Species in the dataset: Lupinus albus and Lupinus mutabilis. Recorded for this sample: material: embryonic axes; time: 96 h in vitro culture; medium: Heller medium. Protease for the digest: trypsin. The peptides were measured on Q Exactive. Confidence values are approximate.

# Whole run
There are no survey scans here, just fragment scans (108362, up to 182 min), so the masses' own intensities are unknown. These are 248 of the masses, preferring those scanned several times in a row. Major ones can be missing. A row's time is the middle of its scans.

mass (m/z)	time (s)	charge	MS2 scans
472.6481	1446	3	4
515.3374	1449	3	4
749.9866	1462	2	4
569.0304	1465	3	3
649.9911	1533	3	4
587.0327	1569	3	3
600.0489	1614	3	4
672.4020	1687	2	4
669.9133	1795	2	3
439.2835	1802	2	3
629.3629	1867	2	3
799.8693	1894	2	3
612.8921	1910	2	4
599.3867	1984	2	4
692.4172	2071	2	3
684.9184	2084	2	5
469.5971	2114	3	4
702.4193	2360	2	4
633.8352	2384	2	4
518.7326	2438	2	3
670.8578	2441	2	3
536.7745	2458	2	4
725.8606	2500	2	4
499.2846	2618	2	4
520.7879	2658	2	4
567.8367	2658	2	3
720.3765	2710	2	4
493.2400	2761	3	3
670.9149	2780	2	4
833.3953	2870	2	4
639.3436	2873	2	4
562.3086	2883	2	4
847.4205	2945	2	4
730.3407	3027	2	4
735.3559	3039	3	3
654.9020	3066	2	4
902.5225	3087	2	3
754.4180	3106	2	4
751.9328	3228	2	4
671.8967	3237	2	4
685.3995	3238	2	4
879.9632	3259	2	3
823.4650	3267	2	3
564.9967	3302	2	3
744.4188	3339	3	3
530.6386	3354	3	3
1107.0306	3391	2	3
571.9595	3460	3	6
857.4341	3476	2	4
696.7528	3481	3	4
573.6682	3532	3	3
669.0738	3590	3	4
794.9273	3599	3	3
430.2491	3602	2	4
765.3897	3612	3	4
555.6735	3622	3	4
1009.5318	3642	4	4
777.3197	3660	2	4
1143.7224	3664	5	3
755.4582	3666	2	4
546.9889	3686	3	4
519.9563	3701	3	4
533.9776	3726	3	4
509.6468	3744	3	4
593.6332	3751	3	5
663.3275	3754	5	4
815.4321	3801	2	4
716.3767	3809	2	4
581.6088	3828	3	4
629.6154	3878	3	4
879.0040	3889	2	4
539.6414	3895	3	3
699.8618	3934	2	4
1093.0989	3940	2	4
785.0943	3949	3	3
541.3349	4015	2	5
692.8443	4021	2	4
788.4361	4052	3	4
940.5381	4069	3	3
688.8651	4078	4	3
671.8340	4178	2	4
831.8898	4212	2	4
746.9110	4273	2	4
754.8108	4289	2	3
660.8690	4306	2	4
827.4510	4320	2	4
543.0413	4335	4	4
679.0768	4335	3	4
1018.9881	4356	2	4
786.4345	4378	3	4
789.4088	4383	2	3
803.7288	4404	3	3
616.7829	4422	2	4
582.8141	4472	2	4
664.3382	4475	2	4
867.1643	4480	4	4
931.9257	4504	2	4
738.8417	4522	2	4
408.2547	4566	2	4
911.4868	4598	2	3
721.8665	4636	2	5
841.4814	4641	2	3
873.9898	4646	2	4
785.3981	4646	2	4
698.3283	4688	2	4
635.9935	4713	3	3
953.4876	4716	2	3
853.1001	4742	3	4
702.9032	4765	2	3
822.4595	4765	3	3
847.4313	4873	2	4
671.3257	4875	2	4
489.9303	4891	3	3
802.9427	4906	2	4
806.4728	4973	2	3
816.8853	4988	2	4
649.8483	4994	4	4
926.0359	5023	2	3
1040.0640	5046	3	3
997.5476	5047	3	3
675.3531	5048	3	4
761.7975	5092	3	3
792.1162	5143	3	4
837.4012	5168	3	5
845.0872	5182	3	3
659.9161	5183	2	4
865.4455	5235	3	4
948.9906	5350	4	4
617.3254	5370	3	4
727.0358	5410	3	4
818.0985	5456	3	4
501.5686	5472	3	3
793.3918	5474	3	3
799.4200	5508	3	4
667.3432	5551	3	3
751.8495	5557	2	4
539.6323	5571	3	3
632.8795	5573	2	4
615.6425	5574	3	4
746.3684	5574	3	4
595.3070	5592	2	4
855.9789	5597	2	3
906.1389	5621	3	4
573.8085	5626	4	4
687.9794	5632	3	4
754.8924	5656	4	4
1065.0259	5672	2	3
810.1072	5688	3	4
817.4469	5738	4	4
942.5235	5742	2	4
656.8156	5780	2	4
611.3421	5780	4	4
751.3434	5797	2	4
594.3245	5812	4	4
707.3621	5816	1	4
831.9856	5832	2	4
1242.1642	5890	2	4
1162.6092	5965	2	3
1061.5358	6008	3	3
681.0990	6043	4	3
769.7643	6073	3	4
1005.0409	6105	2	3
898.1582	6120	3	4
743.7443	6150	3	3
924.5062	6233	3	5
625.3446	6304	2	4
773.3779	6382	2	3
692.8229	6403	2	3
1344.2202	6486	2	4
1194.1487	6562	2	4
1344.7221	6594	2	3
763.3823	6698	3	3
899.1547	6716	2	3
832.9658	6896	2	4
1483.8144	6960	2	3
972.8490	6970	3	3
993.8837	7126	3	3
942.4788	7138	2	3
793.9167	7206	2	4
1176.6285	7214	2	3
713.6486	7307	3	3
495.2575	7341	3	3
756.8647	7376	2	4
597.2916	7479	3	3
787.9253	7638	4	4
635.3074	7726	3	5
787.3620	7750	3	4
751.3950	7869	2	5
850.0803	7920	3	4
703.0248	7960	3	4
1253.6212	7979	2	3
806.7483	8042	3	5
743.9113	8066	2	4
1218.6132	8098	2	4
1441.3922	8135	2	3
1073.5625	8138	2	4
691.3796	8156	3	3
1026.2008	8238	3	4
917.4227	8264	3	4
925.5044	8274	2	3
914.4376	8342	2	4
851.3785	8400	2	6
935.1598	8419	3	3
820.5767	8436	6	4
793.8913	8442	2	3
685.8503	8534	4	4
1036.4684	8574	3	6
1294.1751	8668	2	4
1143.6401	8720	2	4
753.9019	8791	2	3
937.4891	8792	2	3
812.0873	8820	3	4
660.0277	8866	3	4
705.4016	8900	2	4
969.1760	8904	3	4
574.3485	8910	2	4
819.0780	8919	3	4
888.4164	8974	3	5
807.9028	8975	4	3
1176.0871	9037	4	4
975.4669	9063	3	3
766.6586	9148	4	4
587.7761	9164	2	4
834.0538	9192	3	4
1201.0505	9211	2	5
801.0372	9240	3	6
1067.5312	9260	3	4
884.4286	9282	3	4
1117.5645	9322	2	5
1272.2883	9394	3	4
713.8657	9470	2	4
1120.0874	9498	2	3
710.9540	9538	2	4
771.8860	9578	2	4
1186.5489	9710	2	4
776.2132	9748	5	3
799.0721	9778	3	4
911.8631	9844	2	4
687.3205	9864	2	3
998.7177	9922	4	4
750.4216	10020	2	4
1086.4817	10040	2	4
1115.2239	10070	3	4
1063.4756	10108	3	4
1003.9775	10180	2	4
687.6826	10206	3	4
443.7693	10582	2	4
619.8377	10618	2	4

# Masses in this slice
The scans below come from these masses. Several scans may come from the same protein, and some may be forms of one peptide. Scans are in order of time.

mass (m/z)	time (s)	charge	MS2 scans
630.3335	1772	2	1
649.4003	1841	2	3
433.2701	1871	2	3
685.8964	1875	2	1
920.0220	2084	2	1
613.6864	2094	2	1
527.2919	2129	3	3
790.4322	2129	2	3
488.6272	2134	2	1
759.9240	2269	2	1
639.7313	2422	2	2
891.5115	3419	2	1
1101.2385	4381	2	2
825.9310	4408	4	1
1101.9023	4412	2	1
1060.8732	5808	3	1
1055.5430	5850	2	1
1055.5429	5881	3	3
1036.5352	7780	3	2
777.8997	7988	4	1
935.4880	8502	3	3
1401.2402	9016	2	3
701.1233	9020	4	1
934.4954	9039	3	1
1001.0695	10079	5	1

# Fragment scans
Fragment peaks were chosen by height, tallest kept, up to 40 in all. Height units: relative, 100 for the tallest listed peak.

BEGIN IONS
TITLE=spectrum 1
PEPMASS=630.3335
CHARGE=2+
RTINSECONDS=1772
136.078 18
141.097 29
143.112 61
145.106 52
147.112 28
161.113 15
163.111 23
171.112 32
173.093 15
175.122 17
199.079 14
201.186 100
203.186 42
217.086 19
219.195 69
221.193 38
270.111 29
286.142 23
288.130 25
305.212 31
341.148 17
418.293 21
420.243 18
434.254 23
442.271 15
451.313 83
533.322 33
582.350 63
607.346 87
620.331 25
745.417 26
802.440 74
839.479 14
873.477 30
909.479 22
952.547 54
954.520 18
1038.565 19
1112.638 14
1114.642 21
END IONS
Best match: VADTAGYMK[+304.2054]
How sure: very strong
From: Uncharacterized protein (Lalb_Chr20g0121701, A0A6A4NWJ6, Lupinus albus)
Matched peaks: 451.313 -> y1; 802.440 -> y4; 582.350 -> y2; 171.112 -> b2; 305.212 -> tag ion; 873.477 -> y5; 745.417 -> y3; 286.142 -> b3

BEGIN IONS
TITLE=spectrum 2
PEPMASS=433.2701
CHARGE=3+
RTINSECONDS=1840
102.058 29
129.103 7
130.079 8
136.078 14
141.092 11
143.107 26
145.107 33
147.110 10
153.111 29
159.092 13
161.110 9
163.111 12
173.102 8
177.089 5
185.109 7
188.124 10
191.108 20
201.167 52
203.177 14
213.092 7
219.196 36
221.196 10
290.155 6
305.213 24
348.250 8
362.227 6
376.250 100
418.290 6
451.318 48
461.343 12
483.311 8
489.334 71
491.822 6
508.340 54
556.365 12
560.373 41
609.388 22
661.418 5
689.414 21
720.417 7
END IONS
Best match: [+304.2054]-ALAETGK[+304.2054]
How sure: very strong
From: NADPH-protochlorophyllide oxidoreductase (LLUT_LOCUS11202, A0AAV1WLP4, Lupinus luteus)
Matched peaks: 376.250 -> b1; 489.334 -> b2; 508.340 -> y2; 451.318 -> y1; 560.373 -> b3; 305.213 -> tag ion; 609.388 -> y3; 689.414 -> b4; 461.343 -> a2; 720.417 -> y4-H2O; 661.418 -> a4

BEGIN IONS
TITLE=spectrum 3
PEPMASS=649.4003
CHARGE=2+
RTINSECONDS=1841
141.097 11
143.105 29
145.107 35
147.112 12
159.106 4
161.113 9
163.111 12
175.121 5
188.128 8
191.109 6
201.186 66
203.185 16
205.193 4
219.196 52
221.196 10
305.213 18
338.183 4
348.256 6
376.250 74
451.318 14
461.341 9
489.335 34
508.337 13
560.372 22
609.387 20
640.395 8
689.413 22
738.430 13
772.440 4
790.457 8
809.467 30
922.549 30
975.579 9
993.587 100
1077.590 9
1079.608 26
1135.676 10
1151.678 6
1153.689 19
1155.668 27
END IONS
Same neutral mass as scan 2, at another charge and at about the same time. The peaks in common include that scan's b1, b2, b3, b4, y1, y2 and y3.
Best match: [+304.2054]-ALAETGK[+304.2054]
How sure: very strong
From: NADPH-protochlorophyllide oxidoreductase (LLUT_LOCUS11202, A0AAV1WLP4, Lupinus luteus)
Matched peaks: 376.250 -> b1; 489.335 -> b2; 809.467 -> y5; 922.549 -> y6; 560.372 -> b3; 689.413 -> b4; 609.387 -> y3; 305.213 -> tag ion; 451.318 -> y1; 508.337 -> y2; 738.430 -> y4; 461.341 -> a2; 790.457 -> b5; 640.395 -> precursor-H2O++; 348.256 -> a1

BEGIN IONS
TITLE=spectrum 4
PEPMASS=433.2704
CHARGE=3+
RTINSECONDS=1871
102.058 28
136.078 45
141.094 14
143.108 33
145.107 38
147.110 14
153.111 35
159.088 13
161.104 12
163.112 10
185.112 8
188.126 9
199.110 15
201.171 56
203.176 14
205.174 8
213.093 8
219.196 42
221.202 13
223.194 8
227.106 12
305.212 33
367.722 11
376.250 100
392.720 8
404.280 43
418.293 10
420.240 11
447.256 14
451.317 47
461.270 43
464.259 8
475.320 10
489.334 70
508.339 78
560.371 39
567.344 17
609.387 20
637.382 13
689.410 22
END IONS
Same precursor as scan 2. Shared peaks include that scan's b1, b2, b3, b4, y1, y2 and y3.
Best match: [+304.2054]-ALAETGK[+304.2054]
How sure: very strong
From: NADPH-protochlorophyllide oxidoreductase (LLUT_LOCUS11202, A0AAV1WLP4, Lupinus luteus)
Matched peaks: 376.250 -> b1; 508.339 -> y2; 489.334 -> b2; 451.317 -> y1; 560.371 -> b3; 305.212 -> tag ion; 689.410 -> b4; 609.387 -> y3

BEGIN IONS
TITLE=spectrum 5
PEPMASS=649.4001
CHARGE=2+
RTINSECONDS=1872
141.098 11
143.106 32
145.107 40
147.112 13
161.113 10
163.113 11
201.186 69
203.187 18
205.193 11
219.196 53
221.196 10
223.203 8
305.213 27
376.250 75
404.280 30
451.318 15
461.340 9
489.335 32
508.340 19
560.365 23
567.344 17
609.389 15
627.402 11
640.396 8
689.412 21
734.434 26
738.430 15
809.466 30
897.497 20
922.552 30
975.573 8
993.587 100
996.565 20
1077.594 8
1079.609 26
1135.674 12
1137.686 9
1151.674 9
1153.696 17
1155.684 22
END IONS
The same precursor as scan 3. The peaks in common include scan 3's b3, b4, y1, y2, y3, y4, y5 and y6.
Best match: [+304.2054]-ALAETGK[+304.2054]
How sure: very strong
From: NADPH-protochlorophyllide oxidoreductase (LLUT_LOCUS11202, A0AAV1WLP4, Lupinus luteus)
Matched peaks: 376.250 -> b1; 489.335 -> b2; 922.552 -> y6; 809.466 -> y5; 305.213 -> tag ion; 560.365 -> b3; 689.412 -> b4; 508.340 -> y2; 609.389 -> y3; 451.318 -> y1; 738.430 -> y4; 461.340 -> a2; 640.396 -> precursor-H2O++

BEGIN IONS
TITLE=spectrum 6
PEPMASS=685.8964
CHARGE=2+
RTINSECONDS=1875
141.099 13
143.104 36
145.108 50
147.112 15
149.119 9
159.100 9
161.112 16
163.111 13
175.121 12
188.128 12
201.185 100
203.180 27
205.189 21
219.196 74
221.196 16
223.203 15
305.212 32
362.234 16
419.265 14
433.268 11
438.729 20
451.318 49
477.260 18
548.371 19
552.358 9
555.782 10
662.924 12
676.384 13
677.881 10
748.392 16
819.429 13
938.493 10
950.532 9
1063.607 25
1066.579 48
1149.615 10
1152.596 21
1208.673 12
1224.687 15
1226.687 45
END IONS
Best match: [+304.2054]-GAWEATK[+304.2054]
How sure: strong
From: Uncharacterized protein (Lalb_Chr20g0121701, A0A6A4NWJ6, Lupinus albus)
Matched peaks: 451.318 -> y1; 305.212 -> tag ion; 362.234 -> b1; 748.392 -> b4; 819.429 -> b5; 433.268 -> b2

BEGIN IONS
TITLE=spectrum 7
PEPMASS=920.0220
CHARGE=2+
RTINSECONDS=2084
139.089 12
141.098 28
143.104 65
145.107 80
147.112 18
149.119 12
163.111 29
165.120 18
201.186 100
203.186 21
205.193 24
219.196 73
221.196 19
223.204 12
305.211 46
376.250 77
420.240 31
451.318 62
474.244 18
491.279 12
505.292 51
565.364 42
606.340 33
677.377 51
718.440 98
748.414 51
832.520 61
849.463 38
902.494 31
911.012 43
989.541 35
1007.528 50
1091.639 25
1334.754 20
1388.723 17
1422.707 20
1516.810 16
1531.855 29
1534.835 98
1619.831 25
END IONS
Best match: [+304.2054]-AETAATASPAVNK[+304.2054]
How sure: very strong
From: NADPH-protochlorophyllide oxidoreductase (LLUT_LOCUS11202, A0AAV1WLP4, Lupinus luteus)
Matched peaks: 718.440 -> y4-NH3; 376.250 -> b1; 451.318 -> y1; 832.520 -> y5; 505.292 -> b2; 748.414 -> b5; 677.377 -> b4; 1007.528 -> b8; 305.211 -> tag ion; 911.012 -> precursor-H2O++; 565.364 -> y2; 849.463 -> b6; 606.340 -> b3; 902.494 -> b7-H2O; 1091.639 -> y8; 1334.754 -> y11; 1388.723 -> b12

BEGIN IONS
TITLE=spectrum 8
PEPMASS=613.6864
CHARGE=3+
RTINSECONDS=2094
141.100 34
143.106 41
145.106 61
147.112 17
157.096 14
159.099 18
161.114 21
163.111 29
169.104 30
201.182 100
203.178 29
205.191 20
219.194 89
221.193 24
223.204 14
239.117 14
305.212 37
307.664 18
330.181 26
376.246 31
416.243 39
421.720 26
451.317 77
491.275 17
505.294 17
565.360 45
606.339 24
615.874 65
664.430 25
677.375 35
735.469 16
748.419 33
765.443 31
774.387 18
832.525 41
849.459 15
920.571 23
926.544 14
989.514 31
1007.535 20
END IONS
The same neutral mass as scan 7, in a different charge state and at about the same time. Recurring here: scan 7's b3, b4, b5, b6, b8, y1, y2 and y5.
Best match: [+304.2054]-AETAATASPAVNK[+304.2054]
How sure: very strong
From: NADPH-protochlorophyllide oxidoreductase (LLUT_LOCUS11202, A0AAV1WLP4, Lupinus luteus)
Matched peaks: 451.317 -> y1; 565.360 -> y2; 832.525 -> y5; 305.212 -> tag ion; 677.375 -> b4; 748.419 -> b5; 989.514 -> b8-H2O; 376.246 -> b1; 664.430 -> y3; 606.339 -> b3; 1007.535 -> b8; 505.294 -> b2; 735.469 -> y4; 849.459 -> b6

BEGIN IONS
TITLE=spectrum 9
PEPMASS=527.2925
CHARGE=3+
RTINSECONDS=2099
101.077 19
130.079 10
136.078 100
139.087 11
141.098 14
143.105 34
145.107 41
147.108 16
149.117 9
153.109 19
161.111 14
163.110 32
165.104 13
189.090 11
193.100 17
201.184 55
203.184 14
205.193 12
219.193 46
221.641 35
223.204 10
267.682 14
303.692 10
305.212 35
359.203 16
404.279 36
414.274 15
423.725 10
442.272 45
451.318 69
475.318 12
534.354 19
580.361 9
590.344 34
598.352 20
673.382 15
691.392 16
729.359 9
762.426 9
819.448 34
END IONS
Best match: [+304.2054]-VADTAGYM[+15.9949]K[+304.2054]
How sure: very strong
From: Uncharacterized protein (Lalb_Chr20g0121701, A0A6A4NWJ6, Lupinus albus)
Matched peaks: 451.318 -> y1; 404.279 -> b1; 305.212 -> tag ion; 590.344 -> b3; 819.448 -> b6; 598.352 -> y2; 534.354 -> y2-CH4SO; 691.392 -> b4; 673.382 -> b4-H2O; 475.318 -> b2; 762.426 -> b5

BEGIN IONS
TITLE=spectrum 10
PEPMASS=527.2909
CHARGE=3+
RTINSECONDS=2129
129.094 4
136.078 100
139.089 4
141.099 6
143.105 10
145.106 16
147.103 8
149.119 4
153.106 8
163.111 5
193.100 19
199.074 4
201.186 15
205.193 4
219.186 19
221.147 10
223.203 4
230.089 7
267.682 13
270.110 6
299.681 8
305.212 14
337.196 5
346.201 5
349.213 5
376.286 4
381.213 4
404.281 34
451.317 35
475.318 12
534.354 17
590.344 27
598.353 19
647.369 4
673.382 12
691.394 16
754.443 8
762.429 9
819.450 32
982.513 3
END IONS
Same precursor as scan 9. Recurring here: scan 9's b1, b2, b3, b4, b5, b6, y1 and y2.
Best match: [+304.2054]-VADTAGYM[+15.9949]K[+304.2054]
How sure: very strong
From: Uncharacterized protein (Lalb_Chr20g0121701, A0A6A4NWJ6, Lupinus albus)
Matched peaks: 451.317 -> y1; 404.281 -> b1; 819.450 -> b6; 590.344 -> b3; 598.353 -> y2; 534.354 -> y2-CH4SO; 691.394 -> b4; 305.212 -> tag ion; 267.682 -> y2-CH4SO++; 673.382 -> b4-H2O; 475.318 -> b2; 762.429 -> b5; 299.681 -> y2++; 754.443 -> y4-CH4SO; 349.213 -> y3-CH4SO++; 381.213 -> y3++; 376.286 -> a1; 982.513 -> b7

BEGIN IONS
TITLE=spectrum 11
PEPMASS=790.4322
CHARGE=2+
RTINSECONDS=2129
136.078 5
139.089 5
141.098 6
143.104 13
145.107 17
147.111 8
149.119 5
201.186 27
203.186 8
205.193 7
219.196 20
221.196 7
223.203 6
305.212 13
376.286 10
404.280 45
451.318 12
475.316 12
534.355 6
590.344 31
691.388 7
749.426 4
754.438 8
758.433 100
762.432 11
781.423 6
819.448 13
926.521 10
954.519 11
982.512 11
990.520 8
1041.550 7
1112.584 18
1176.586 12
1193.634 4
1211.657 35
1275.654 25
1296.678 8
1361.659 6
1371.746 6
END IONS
The same neutral mass as scan 10, in a different charge state and at about the same time. The peaks in common include scan 10's b1, b2, b3, b4, b5, b6, b7 and y1.
Best match: [+304.2054]-VADTAGYM[+15.9949]K[+304.2054]
How sure: very strong
From: Uncharacterized protein (Lalb_Chr20g0121701, A0A6A4NWJ6, Lupinus albus)
Matched peaks: 758.433 -> precursor-CH4SO++; 404.280 -> b1; 590.344 -> b3; 1112.584 -> y8-CH4SO; 305.212 -> tag ion; 819.448 -> b6; 1176.586 -> y8; 451.318 -> y1; 475.316 -> b2; 954.519 -> a7; 762.432 -> b5; 982.512 -> b7; 376.286 -> a1; 926.521 -> y6-CH4SO; 754.438 -> y4-CH4SO; 990.520 -> y6; 1041.550 -> y7-CH4SO; 691.388 -> b4; 534.355 -> y2-CH4SO; 781.423 -> precursor-H2O++

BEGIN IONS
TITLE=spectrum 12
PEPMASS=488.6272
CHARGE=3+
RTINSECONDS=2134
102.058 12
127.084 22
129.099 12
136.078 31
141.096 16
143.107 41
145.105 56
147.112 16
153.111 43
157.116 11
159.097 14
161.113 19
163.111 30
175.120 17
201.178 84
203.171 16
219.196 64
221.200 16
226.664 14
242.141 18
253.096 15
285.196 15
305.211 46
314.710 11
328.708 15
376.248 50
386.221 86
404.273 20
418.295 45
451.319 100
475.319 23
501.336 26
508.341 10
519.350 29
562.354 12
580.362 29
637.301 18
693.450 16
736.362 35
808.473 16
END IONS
Best match: [+304.2054]-LTHDLEK[+304.2054]
How sure: very strong
From: Putative fatty-acyl-CoA-transporting ATPase (Lalb_Chr11g0075361, A0A6A4PTK7, Lupinus albus)
Matched peaks: 451.319 -> y1; 386.221 -> b4++; 418.295 -> b1; 580.362 -> y2; 519.350 -> b2; 501.336 -> b2-H2O; 808.473 -> y4; 693.450 -> y3; 328.708 -> b3++; 562.354 -> y2-H2O

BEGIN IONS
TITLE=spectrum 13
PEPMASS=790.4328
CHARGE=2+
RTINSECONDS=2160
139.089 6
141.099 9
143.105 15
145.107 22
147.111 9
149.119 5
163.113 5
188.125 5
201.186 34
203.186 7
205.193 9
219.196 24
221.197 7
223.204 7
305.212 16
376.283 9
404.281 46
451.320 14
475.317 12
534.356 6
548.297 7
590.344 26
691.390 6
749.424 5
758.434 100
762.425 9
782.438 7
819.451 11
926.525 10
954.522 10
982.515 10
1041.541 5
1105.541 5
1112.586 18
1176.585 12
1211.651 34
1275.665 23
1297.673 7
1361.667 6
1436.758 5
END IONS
Same neutral mass as scan 10, at another charge. Shared peaks include scan 10's b1, b2, b3, b4, b5, b6, b7 and y1.
Best match: [+304.2054]-VADTAGYM[+15.9949]K[+304.2054]
How sure: very strong
From: Uncharacterized protein (Lalb_Chr20g0121701, A0A6A4NWJ6, Lupinus albus)
Matched peaks: 758.434 -> precursor-CH4SO++; 404.281 -> b1; 590.344 -> b3; 1112.586 -> y8-CH4SO; 305.212 -> tag ion; 451.320 -> y1; 1176.585 -> y8; 475.317 -> b2; 819.451 -> b6; 954.522 -> a7; 982.515 -> b7; 926.525 -> y6-CH4SO; 376.283 -> a1; 762.425 -> b5; 691.390 -> b4; 534.356 -> y2-CH4SO; 1105.541 -> y7

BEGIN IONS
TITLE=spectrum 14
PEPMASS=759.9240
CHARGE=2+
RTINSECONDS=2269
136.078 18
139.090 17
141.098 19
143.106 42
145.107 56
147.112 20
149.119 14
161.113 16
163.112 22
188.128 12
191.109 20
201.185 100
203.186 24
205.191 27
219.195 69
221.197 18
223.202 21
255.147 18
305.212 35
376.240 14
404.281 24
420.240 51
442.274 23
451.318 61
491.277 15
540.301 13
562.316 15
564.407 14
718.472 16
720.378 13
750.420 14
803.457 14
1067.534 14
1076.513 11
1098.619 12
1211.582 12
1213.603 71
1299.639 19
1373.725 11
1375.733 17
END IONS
Best match: [+304.2054]-DAAGTFAEK[+304.2054] as its M+1 isotope
How sure: very strong
From: Uncharacterized protein (Lalb_Chr20g0121701, A0A6A4NWJ6, Lupinus albus)
Matched peaks: 451.318 -> y1; 420.240 -> b1; 305.212 -> tag ion; 491.277 -> b2; 562.316 -> b3; 1067.534 -> b8; 750.420 -> precursor-H2O++; 720.378 -> b5; 1098.619 -> y8

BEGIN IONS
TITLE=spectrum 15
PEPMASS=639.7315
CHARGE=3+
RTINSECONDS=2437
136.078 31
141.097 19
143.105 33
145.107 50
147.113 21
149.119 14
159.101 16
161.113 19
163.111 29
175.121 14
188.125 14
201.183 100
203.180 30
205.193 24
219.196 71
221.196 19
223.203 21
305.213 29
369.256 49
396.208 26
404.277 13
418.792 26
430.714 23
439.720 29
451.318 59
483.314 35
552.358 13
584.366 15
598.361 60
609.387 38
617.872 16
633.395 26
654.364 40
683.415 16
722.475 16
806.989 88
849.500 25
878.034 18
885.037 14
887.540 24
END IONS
Best match: [+304.2054]-K[+304.2054]VETELGTK[+304.2054]
How sure: very strong
From: Putative succinate dehydrogenase (Quinone) (Lalb_Chr14g0368801, A0A6A4PA38, Lupinus albus)
Matched peaks: 598.361 -> b5++; 451.318 -> y1; 369.256 -> b1++; 609.387 -> y3; 483.314 -> b3++; 305.213 -> tag ion; 418.792 -> b2++; 683.415 -> b7++; 722.475 -> y4; 552.358 -> y2

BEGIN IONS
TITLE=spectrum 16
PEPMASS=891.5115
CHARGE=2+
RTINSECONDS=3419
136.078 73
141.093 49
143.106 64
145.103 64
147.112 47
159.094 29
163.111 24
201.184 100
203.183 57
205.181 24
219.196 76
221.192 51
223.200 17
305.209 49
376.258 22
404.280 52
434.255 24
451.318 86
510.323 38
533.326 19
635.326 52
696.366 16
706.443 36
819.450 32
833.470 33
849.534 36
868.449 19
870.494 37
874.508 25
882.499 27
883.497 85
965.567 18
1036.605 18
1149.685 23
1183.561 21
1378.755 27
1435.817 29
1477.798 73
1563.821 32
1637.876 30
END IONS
Best match: [+304.2054]-VNTVDIENAAK[+304.2054]
How sure: weak
From: Putative peptide-transporting ATPase (Lalb_Chr13g0302771, A0A6A4PK70, Lupinus albus), if the peptide is right
Matched peaks: 451.318 -> y1; 404.280 -> b1; 833.470 -> b5; 819.450 -> y5-NH3; 882.499 -> precursor-H2O++; 1378.755 -> y10

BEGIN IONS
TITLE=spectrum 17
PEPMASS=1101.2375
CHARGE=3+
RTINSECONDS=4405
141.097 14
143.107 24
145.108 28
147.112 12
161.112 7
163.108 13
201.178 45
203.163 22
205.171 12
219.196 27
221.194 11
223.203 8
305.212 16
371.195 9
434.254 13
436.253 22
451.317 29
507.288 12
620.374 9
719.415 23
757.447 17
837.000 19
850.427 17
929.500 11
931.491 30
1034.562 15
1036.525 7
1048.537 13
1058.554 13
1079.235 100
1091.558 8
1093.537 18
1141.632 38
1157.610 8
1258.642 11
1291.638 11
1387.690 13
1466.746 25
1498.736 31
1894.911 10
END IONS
Best match: [+304.2054]-MAIDDSVGM[+15.9949]SGEDVK[+304.2054]PLPDHMK[+304.2054] as its M+1 isotope
How sure: very strong
From: Putative succinate dehydrogenase (Quinone) (Lalb_Chr14g0368801, A0A6A4PA38, Lupinus albus)
Matched peaks: 1141.632 -> y7; 931.491 -> y5; 451.317 -> y1; 719.415 -> y3; 436.253 -> b1; 837.000 -> y9++; 1093.537 -> b8; 850.427 -> b5; 305.212 -> tag ion; 507.288 -> b2; 1291.638 -> b19++; 620.374 -> b3; 1036.525 -> b7

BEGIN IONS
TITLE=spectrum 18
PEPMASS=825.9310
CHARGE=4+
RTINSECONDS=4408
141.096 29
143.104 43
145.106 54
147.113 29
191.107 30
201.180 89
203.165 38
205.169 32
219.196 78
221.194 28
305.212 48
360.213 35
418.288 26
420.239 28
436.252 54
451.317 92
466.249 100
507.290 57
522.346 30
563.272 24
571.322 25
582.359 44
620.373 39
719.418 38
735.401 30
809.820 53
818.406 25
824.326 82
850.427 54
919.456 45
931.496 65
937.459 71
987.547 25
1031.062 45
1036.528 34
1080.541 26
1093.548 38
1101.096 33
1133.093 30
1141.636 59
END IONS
Best match: [+304.2054]-MAIDDSVGM[+15.9949]SGEDVK[+304.2054]PLPDHMK[+304.2054]
How sure: very strong
From: Putative succinate dehydrogenase (Quinone) (Lalb_Chr14g0368801, A0A6A4PA38, Lupinus albus)
Matched peaks: 466.249 -> y5++; 451.317 -> y1; 937.459 -> b6; 931.496 -> y5; 1141.636 -> y7; 507.290 -> b2; 436.252 -> b1; 850.427 -> b5; 305.212 -> tag ion; 1031.062 -> y13++; 919.456 -> b6-H2O; 582.359 -> y2; 620.373 -> b3; 1093.548 -> b8; 719.418 -> y3; 360.213 -> y3++; 1036.528 -> b7; 1101.096 -> y15-CH4SO++; 735.401 -> b4; 1133.093 -> y15++; 1080.541 -> b15++; 987.547 -> y12++; 571.322 -> y7++

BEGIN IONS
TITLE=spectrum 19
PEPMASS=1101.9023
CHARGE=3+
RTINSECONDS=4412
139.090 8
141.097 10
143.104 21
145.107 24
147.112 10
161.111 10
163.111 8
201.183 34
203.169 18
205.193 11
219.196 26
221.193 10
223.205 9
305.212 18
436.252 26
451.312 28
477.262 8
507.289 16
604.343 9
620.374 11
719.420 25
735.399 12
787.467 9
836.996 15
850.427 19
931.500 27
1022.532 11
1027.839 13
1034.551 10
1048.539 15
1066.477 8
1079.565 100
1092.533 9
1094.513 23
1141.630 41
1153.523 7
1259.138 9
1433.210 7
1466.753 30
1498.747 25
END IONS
Best match: [+304.2054]-MAIDDSVGM[+15.9949]SGEDVK[+304.2054]PLPDHMK[+304.2054] as its M+3 isotope
How sure: very strong
From: Putative succinate dehydrogenase (Quinone) (Lalb_Chr14g0368801, A0A6A4PA38, Lupinus albus)
Matched peaks: 1079.565 -> precursor-CH4SO+++; 1141.630 -> y7; 451.312 -> y1; 931.500 -> y5; 436.252 -> b1; 719.420 -> y3; 850.427 -> b5; 305.212 -> tag ion; 507.289 -> b2; 836.996 -> y9++; 735.399 -> b4; 620.374 -> b3; 787.467 -> y8++; 1433.210 -> y21++

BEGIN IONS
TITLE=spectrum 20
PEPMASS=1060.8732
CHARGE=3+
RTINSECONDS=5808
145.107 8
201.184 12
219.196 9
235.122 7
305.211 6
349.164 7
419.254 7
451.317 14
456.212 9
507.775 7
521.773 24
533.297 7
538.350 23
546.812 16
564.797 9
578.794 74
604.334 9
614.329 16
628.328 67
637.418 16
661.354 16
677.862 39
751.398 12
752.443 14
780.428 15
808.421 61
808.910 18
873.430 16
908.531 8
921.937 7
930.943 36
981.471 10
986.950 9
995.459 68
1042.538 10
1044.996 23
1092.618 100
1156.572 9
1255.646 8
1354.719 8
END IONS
Best match: [+304.2054]-NNAGFPHNVVFDEDEIP[+15.9949]GGVDVSK[+304.2054]
How sure: moderate
From: Plastocyanin (LLUT_LOCUS29755, A0AAV1Y4J8, Lupinus luteus), if the peptide is right
Matched peaks: 578.794 -> b8++; 995.459 -> b15++; 628.328 -> b9++; 808.421 -> b5; 677.862 -> b10++; 930.943 -> b14++; 521.773 -> b7++; 538.350 -> y2; 808.910 -> b12++; 661.354 -> b4; 637.418 -> y3; 873.430 -> b13++; 780.428 -> a5; 451.317 -> y1; 752.443 -> y4; 751.398 -> b11++; 1042.538 -> b7; 604.334 -> b3; 986.950 -> b15-NH3++; 1156.572 -> b8; 908.531 -> y6; 1354.719 -> b10; 1255.646 -> b9; 533.297 -> b2; 419.254 -> b1; 921.937 -> b14-H2O++; 349.164 -> internal PHN; 305.211 -> tag ion

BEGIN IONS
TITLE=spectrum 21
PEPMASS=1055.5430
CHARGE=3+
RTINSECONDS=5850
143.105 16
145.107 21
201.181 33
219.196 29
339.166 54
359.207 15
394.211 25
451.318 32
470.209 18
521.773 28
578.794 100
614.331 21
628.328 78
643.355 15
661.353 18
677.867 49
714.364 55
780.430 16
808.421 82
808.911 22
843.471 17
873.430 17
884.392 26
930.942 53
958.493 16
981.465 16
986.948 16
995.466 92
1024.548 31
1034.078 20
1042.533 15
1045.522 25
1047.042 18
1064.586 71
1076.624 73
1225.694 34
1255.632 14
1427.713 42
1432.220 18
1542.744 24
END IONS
Best match: [+304.2054]-NNAGFPHNVVFDEDEIPGGVDVSK[+304.2054]
How sure: strong
From: Plastocyanin (LLUT_LOCUS29755, A0AAV1Y4J8, Lupinus luteus)
Matched peaks: 578.794 -> b8++; 995.466 -> b15++; 808.421 -> b5; 628.328 -> b9++; 930.942 -> b14++; 677.867 -> b10++; 451.318 -> y1; 521.773 -> b7++; 808.911 -> b12++; 661.353 -> b4; 873.430 -> b13++; 780.430 -> a5; 986.948 -> b15-NH3++; 1042.533 -> b7; 643.355 -> b4-H2O; 1255.632 -> b9

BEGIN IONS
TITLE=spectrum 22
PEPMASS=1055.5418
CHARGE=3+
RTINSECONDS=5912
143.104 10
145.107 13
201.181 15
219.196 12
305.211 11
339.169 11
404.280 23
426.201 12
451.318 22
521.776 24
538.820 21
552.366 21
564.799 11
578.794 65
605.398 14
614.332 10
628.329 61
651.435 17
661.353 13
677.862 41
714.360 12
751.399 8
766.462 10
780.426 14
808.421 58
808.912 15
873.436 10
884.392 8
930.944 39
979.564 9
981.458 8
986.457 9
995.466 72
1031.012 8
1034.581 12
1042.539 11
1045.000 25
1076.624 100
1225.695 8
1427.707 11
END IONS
The same precursor as scan 21. Shared peaks include scan 21's b8++, b9++, b10++, b12++, b13++, b14++, b15++ and y1.
Best match: [+304.2054]-NNAGFPHNVVFDEDEIPGGVDVSK[+304.2054]
How sure: very strong
From: Plastocyanin (LLUT_LOCUS29755, A0AAV1Y4J8, Lupinus luteus)
Matched peaks: 995.466 -> b15++; 578.794 -> b8++; 628.329 -> b9++; 808.421 -> b5; 677.862 -> b10++; 930.944 -> b14++; 521.776 -> b7++; 451.318 -> y1; 808.912 -> b12++; 780.426 -> a5; 661.353 -> b4; 426.201 -> internal PGGVD; 1042.539 -> b7; 305.211 -> tag ion; 873.436 -> b13++; 986.457 -> b15-H2O++; 751.399 -> b11++

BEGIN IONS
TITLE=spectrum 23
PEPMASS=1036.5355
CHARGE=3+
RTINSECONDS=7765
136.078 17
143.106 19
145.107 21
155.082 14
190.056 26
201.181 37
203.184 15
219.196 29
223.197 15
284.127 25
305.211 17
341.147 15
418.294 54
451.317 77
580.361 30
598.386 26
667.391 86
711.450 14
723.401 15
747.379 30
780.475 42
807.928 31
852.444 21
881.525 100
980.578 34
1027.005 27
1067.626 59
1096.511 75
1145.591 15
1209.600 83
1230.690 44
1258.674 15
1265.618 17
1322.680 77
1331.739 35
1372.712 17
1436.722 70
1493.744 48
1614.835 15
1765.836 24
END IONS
Best match: [+304.2054]-ISMSEEDLLNGPGETYSVTLSEK[+304.2054]
How sure: very strong
From: Plastocyanin (LLUT_LOCUS29755, A0AAV1Y4J8, Lupinus luteus)
Matched peaks: 881.525 -> y5; 667.391 -> y3; 1209.600 -> b8; 1322.680 -> b9; 451.317 -> y1; 1096.511 -> b7; 1436.722 -> b10; 1067.626 -> y7; 418.294 -> b1; 1493.744 -> b11; 1230.690 -> y8; 780.475 -> y4; 1331.739 -> y9; 807.928 -> y12++; 580.361 -> y2; 852.444 -> b5; 305.211 -> tag ion; 136.078 -> immonium Y; 723.401 -> b4; 341.147 -> internal GPGE; 1614.835 -> y12; 155.082 -> internal GP

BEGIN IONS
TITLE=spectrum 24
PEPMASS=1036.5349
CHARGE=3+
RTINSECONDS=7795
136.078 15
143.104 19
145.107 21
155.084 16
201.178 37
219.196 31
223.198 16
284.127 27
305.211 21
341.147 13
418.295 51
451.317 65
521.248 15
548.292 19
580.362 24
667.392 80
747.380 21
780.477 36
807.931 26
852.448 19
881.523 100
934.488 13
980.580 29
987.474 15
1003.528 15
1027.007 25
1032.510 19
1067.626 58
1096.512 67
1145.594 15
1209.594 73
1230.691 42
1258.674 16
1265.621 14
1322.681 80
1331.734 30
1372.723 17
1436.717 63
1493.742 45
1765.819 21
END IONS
Same precursor as scan 23. The peaks in common include scan 23's y2, y3, y4, y5, y7, y8, y9 and y12++.
Best match: [+304.2054]-ISMSEEDLLNGPGETYSVTLSEK[+304.2054]
How sure: very strong
From: Plastocyanin (LLUT_LOCUS29755, A0AAV1Y4J8, Lupinus luteus)
Matched peaks: 881.523 -> y5; 667.392 -> y3; 1322.681 -> b9; 1209.594 -> b8; 1096.512 -> b7; 451.317 -> y1; 1436.717 -> b10; 1067.626 -> y7; 418.295 -> b1; 1493.742 -> b11; 1230.691 -> y8; 780.477 -> y4; 1331.734 -> y9; 980.580 -> y6; 807.931 -> y12++; 580.362 -> y2; 305.211 -> tag ion; 852.448 -> b5; 136.078 -> immonium Y; 341.147 -> internal GPGE

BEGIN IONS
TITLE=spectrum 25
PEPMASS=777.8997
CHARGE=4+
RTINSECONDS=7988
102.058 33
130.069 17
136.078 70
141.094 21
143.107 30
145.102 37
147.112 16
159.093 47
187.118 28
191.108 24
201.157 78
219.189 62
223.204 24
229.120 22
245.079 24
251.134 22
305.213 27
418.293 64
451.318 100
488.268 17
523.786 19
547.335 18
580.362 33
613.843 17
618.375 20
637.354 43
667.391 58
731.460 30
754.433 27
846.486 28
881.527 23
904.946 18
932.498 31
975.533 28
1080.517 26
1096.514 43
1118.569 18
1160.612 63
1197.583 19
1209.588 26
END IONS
Against scan 23, this peptide measures about 0.99 Da heavier. Recurring here: scan 23's b1, b7, b8, y1, y2, y3 and y5.
Best match: [+304.2054]-ISMSEEDLLN[+0.9840]GPGETYSVTLSEK[+304.2054]
How sure: strong
Lower-ranked matches: [+304.2054]-ISMSEEDLLNGPGETYSVTLSEK[+304.2054] as its M+1 isotope [very weak]
From: Plastocyanin (LLUT_LOCUS29755, A0AAV1Y4J8, Lupinus luteus)
Matched peaks for the leading candidate: 451.318 -> y1; 136.078 -> immonium Y; 418.293 -> b1; 667.391 -> y3; 1096.514 -> b7; 580.362 -> y2; 305.213 -> tag ion; 1209.588 -> b8; 881.527 -> y5

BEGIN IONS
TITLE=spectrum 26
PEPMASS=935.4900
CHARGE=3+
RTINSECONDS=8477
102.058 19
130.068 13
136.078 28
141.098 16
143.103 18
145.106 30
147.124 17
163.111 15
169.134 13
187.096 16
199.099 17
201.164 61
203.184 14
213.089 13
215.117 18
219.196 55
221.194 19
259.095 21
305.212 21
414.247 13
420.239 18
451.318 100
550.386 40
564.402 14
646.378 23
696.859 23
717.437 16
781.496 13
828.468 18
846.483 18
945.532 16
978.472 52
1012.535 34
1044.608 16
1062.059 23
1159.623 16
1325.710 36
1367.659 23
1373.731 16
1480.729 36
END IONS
Best match: [+304.2054]-DLIAESWDEIPDSVVYDVK[+304.2054] as its M+3 isotope
How sure: moderate
From: Putative succinate dehydrogenase (Quinone) (Lalb_Chr14g0368801, A0A6A4PA38, Lupinus albus), if the peptide is right
Matched peaks: 451.318 -> y1; 550.386 -> y2; 1325.710 -> y9; 136.078 -> immonium Y; 305.212 -> tag ion; 828.468 -> y4; 420.239 -> b1; 846.483 -> b5; 717.437 -> b4

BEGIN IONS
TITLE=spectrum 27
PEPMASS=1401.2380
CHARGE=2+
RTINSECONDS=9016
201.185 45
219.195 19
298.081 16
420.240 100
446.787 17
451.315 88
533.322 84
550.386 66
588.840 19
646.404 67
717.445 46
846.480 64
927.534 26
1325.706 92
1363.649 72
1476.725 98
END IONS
Best match: [+304.2054]-DLIAESWDEIPDSVVYDVK[+304.2054]
How sure: very strong
From: Putative succinate dehydrogenase (Quinone) (Lalb_Chr14g0368801, A0A6A4PA38, Lupinus albus)
Matched peaks: 420.240 -> b1; 1476.725 -> b10; 1325.706 -> y9; 451.315 -> y1; 533.322 -> b2; 1363.649 -> b9; 646.404 -> b3; 550.386 -> y2; 846.480 -> b5; 717.445 -> b4; 927.534 -> y5

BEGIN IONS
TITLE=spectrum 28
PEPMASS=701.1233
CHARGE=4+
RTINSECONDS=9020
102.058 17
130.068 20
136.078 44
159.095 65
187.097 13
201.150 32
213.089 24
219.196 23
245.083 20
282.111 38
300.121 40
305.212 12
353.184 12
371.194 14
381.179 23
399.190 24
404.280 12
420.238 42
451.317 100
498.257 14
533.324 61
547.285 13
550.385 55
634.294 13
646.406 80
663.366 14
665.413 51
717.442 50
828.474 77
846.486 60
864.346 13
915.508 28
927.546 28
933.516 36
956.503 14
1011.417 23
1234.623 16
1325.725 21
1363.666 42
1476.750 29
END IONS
The same neutral mass as scan 27, at another charge and at about the same time. The peaks in common include scan 27's b4, b5, b9, b10, y1, y2, y5 and y9.
Best match: [+304.2054]-DLIAESWDEIPDSVVYDVK[+304.2054]
How sure: very strong
From: Putative succinate dehydrogenase (Quinone) (Lalb_Chr14g0368801, A0A6A4PA38, Lupinus albus)
Matched peaks: 451.317 -> y1; 646.406 -> b3; 828.474 -> y4; 533.324 -> b2; 846.486 -> b5; 550.385 -> y2; 665.413 -> y3; 717.442 -> b4; 1363.666 -> b9; 420.238 -> b1; 933.516 -> b6; 1476.750 -> b10; 927.546 -> y5; 915.508 -> b6-H2O; 399.190 -> internal PDSV; 1325.725 -> y9; 1234.623 -> b8; 498.257 -> internal PDSVV; 663.366 -> y9++; 305.212 -> tag ion
Further peaks fit a co-eluting peptide: [+304.2054]-VFFEEHFDDGWESR, 3+, precursor 702.00. Ions: 634.294 -> y5; 864.346 -> y7; 956.503 -> b5; 1011.417 -> y8

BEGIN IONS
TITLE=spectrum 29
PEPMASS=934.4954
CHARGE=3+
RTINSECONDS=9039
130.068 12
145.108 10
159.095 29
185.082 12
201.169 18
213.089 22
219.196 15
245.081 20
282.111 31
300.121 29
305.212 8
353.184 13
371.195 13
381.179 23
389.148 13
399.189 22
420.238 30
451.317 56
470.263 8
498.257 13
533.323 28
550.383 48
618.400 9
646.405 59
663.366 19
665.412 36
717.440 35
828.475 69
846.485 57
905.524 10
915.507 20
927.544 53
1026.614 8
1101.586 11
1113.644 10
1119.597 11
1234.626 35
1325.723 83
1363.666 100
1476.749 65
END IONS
The same neutral mass as scan 28, in a different charge state and at about the same time. Recurring here: that scan's b10, y1, y2, y3, y4, y5, y9 and y9++.
Best match: [+304.2054]-DLIAESWDEIPDSVVYDVK[+304.2054]
How sure: very strong
From: Putative succinate dehydrogenase (Quinone) (Lalb_Chr14g0368801, A0A6A4PA38, Lupinus albus)
Matched peaks: 1363.666 -> b9; 1325.723 -> y9; 828.475 -> y4; 1476.749 -> b10; 646.405 -> b3; 846.485 -> b5; 451.317 -> y1; 927.544 -> y5; 550.383 -> y2; 665.412 -> y3; 717.440 -> b4; 1234.626 -> b8; 420.238 -> b1; 533.323 -> b2; 399.189 -> internal PDSV; 915.507 -> b6-H2O; 663.366 -> y9++; 498.257 -> internal PDSVV; 389.148 -> internal SWD; 1119.597 -> b7; 1101.586 -> b7-H2O; 1113.644 -> y7; 305.212 -> tag ion; 1026.614 -> y6

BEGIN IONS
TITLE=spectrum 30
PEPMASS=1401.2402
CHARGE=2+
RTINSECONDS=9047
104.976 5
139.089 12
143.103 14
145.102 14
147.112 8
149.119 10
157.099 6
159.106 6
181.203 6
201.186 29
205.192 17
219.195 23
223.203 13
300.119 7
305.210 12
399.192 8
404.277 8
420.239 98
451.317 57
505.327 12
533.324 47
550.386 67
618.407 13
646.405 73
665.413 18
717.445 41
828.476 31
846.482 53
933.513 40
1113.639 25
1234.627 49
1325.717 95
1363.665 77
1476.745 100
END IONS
The same neutral mass as scan 29, at another charge and at about the same time. The peaks in common include that scan's b9, b10, y1, y2, y3, y4, y7 and y9.
Best match: [+304.2054]-DLIAESWDEIPDSVVYDVK[+304.2054]
How sure: very strong
From: Putative succinate dehydrogenase (Quinone) (Lalb_Chr14g0368801, A0A6A4PA38, Lupinus albus)
Matched peaks: 1476.745 -> b10; 420.239 -> b1; 1325.717 -> y9; 1363.665 -> b9; 646.405 -> b3; 550.386 -> y2; 451.317 -> y1; 846.482 -> b5; 1234.627 -> b8; 533.324 -> b2; 717.445 -> b4; 933.513 -> b6; 828.476 -> y4; 1113.639 -> y7; 665.413 -> y3; 618.407 -> a3; 505.327 -> a2; 305.210 -> tag ion; 300.119 -> internal PDS

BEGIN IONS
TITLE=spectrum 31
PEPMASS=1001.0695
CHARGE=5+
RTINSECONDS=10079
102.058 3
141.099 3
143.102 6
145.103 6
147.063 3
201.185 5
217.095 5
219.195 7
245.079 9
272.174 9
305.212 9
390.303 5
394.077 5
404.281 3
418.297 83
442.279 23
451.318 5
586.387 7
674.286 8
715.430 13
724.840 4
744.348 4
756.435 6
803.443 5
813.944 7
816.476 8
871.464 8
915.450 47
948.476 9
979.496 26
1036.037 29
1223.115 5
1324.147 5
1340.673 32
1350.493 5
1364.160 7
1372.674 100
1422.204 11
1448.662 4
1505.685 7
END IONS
Best match: [+304.2054]-LPAETGEDDDTGYDEC[+45.9877]IVPSDMNLITDDDFK[+304.2054]EFVDGIPR
How sure: strong
From: Putative Caspase-like domain-containing protein (Lalb_Chr03g0031961, A0A6A4QUL5, Lupinus albus)
Matched peaks: 418.297 -> b1; 915.450 -> y8-NH3; 1036.037 -> y15++; 979.496 -> y14++; 442.279 -> y4; 715.430 -> b4; 272.174 -> y2; 245.079 -> internal ED; 305.212 -> tag ion; 816.476 -> b5; 871.464 -> y12++; 586.387 -> b3; 813.944 -> y11++; 1505.685 -> b12; 756.435 -> y10++; 390.303 -> a1; 803.443 -> y7; 394.077 -> internal DEC[+45.9877]; 1448.662 -> b11

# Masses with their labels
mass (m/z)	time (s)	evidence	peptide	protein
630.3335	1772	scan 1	VADTAGYMK[+304.2054]	Uncharacterized protein (A0A6A4NWJ6)
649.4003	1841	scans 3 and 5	[+304.2054]-ALAETGK[+304.2054]	NADPH-protochlorophyllide oxidoreductase (A0AAV1WLP4)
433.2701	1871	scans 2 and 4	[+304.2054]-ALAETGK[+304.2054]	NADPH-protochlorophyllide oxidoreductase (A0AAV1WLP4)
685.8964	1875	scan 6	[+304.2054]-GAWEATK[+304.2054]	Uncharacterized protein (A0A6A4NWJ6)
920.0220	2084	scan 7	[+304.2054]-AETAATASPAVNK[+304.2054]	NADPH-protochlorophyllide oxidoreductase (A0AAV1WLP4)
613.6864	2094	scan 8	[+304.2054]-AETAATASPAVNK[+304.2054]	NADPH-protochlorophyllide oxidoreductase (A0AAV1WLP4)
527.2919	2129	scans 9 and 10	[+304.2054]-VADTAGYM[+15.9949]K[+304.2054]	Uncharacterized protein (A0A6A4NWJ6)
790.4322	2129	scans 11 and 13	[+304.2054]-VADTAGYM[+15.9949]K[+304.2054]	Uncharacterized protein (A0A6A4NWJ6)
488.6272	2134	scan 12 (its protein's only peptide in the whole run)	[+304.2054]-LTHDLEK[+304.2054]	Putative fatty-acyl-CoA-transporting ATPase (A0A6A4PTK7) (rests on one peptide)
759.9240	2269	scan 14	[+304.2054]-DAAGTFAEK[+304.2054] as its M+1 isotope	Uncharacterized protein (A0A6A4NWJ6)
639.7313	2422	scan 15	[+304.2054]-K[+304.2054]VETELGTK[+304.2054]	Putative succinate dehydrogenase (Quinone) (A0A6A4PA38)
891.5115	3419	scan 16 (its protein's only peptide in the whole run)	[+304.2054]-VNTVDIENAAK[+304.2054] (only a guess)	Putative peptide-transporting ATPase (A0A6A4PK70), if the peptide is right (rests on one peptide)
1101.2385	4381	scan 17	[+304.2054]-MAIDDSVGM[+15.9949]SGEDVK[+304.2054]PLPDHMK[+304.2054] as its M+1 isotope	Putative succinate dehydrogenase (Quinone) (A0A6A4PA38)
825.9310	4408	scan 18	[+304.2054]-MAIDDSVGM[+15.9949]SGEDVK[+304.2054]PLPDHMK[+304.2054]	Putative succinate dehydrogenase (Quinone) (A0A6A4PA38)
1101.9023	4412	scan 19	[+304.2054]-MAIDDSVGM[+15.9949]SGEDVK[+304.2054]PLPDHMK[+304.2054] as its M+3 isotope	Putative succinate dehydrogenase (Quinone) (A0A6A4PA38)
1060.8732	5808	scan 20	[+304.2054]-NNAGFPHNVVFDEDEIP[+15.9949]GGVDVSK[+304.2054] (uncertain)	Plastocyanin (A0AAV1Y4J8), if the peptide is right
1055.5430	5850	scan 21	[+304.2054]-NNAGFPHNVVFDEDEIPGGVDVSK[+304.2054]	Plastocyanin (A0AAV1Y4J8)
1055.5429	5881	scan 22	[+304.2054]-NNAGFPHNVVFDEDEIPGGVDVSK[+304.2054]	Plastocyanin (A0AAV1Y4J8)
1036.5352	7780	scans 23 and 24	[+304.2054]-ISMSEEDLLNGPGETYSVTLSEK[+304.2054]	Plastocyanin (A0AAV1Y4J8)
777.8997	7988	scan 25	[+304.2054]-ISMSEEDLLN[+0.9840]GPGETYSVTLSEK[+304.2054]	Plastocyanin (A0AAV1Y4J8)
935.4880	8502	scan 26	[+304.2054]-DLIAESWDEIPDSVVYDVK[+304.2054] as its M+3 isotope (uncertain)	Putative succinate dehydrogenase (Quinone) (A0A6A4PA38), if the peptide is right
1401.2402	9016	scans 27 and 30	[+304.2054]-DLIAESWDEIPDSVVYDVK[+304.2054]	Putative succinate dehydrogenase (Quinone) (A0A6A4PA38)
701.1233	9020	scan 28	[+304.2054]-DLIAESWDEIPDSVVYDVK[+304.2054]	Putative succinate dehydrogenase (Quinone) (A0A6A4PA38)
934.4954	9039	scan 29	[+304.2054]-DLIAESWDEIPDSVVYDVK[+304.2054]	Putative succinate dehydrogenase (Quinone) (A0A6A4PA38)
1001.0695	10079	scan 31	[+304.2054]-LPAETGEDDDTGYDEC[+45.9877]IVPSDMNLITDDDFK[+304.2054]EFVDGIPR	Putative Caspase-like domain-containing protein (A0A6A4QUL5)

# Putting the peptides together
- Scans 1, 6, 9, 10, 11, 13 and 14: 3 peptides of Uncharacterized protein (Lalb_Chr20g0121701, A0A6A4NWJ6, Lupinus albus). These scans cover residues 167-175, 205-213 and 251-257 of its 307 residues.
- Scans 2, 3, 4, 5, 7 and 8: 2 peptides of NADPH-protochlorophyllide oxidoreductase (LLUT_LOCUS11202, A0AAV1WLP4, Lupinus luteus). These scans cover residues 59-71 and 101-107 of its 395 residues.
- Scans 15, 17, 18, 19, 27, 28, 29 and 30: 3 peptides of Putative succinate dehydrogenase (Quinone) (Lalb_Chr14g0368801, A0A6A4PA38, Lupinus albus). These scans cover residues 82-100, 138-159 and 186-194 of its 229 residues. Scan 26 may belong here too.
- Scans 21, 22, 23, 24 and 25: 2 peptides of Plastocyanin (LLUT_LOCUS29755, A0AAV1Y4J8, Lupinus luteus). These scans cover residues 99-145 of its 167 residues. Scan 20 may belong here too.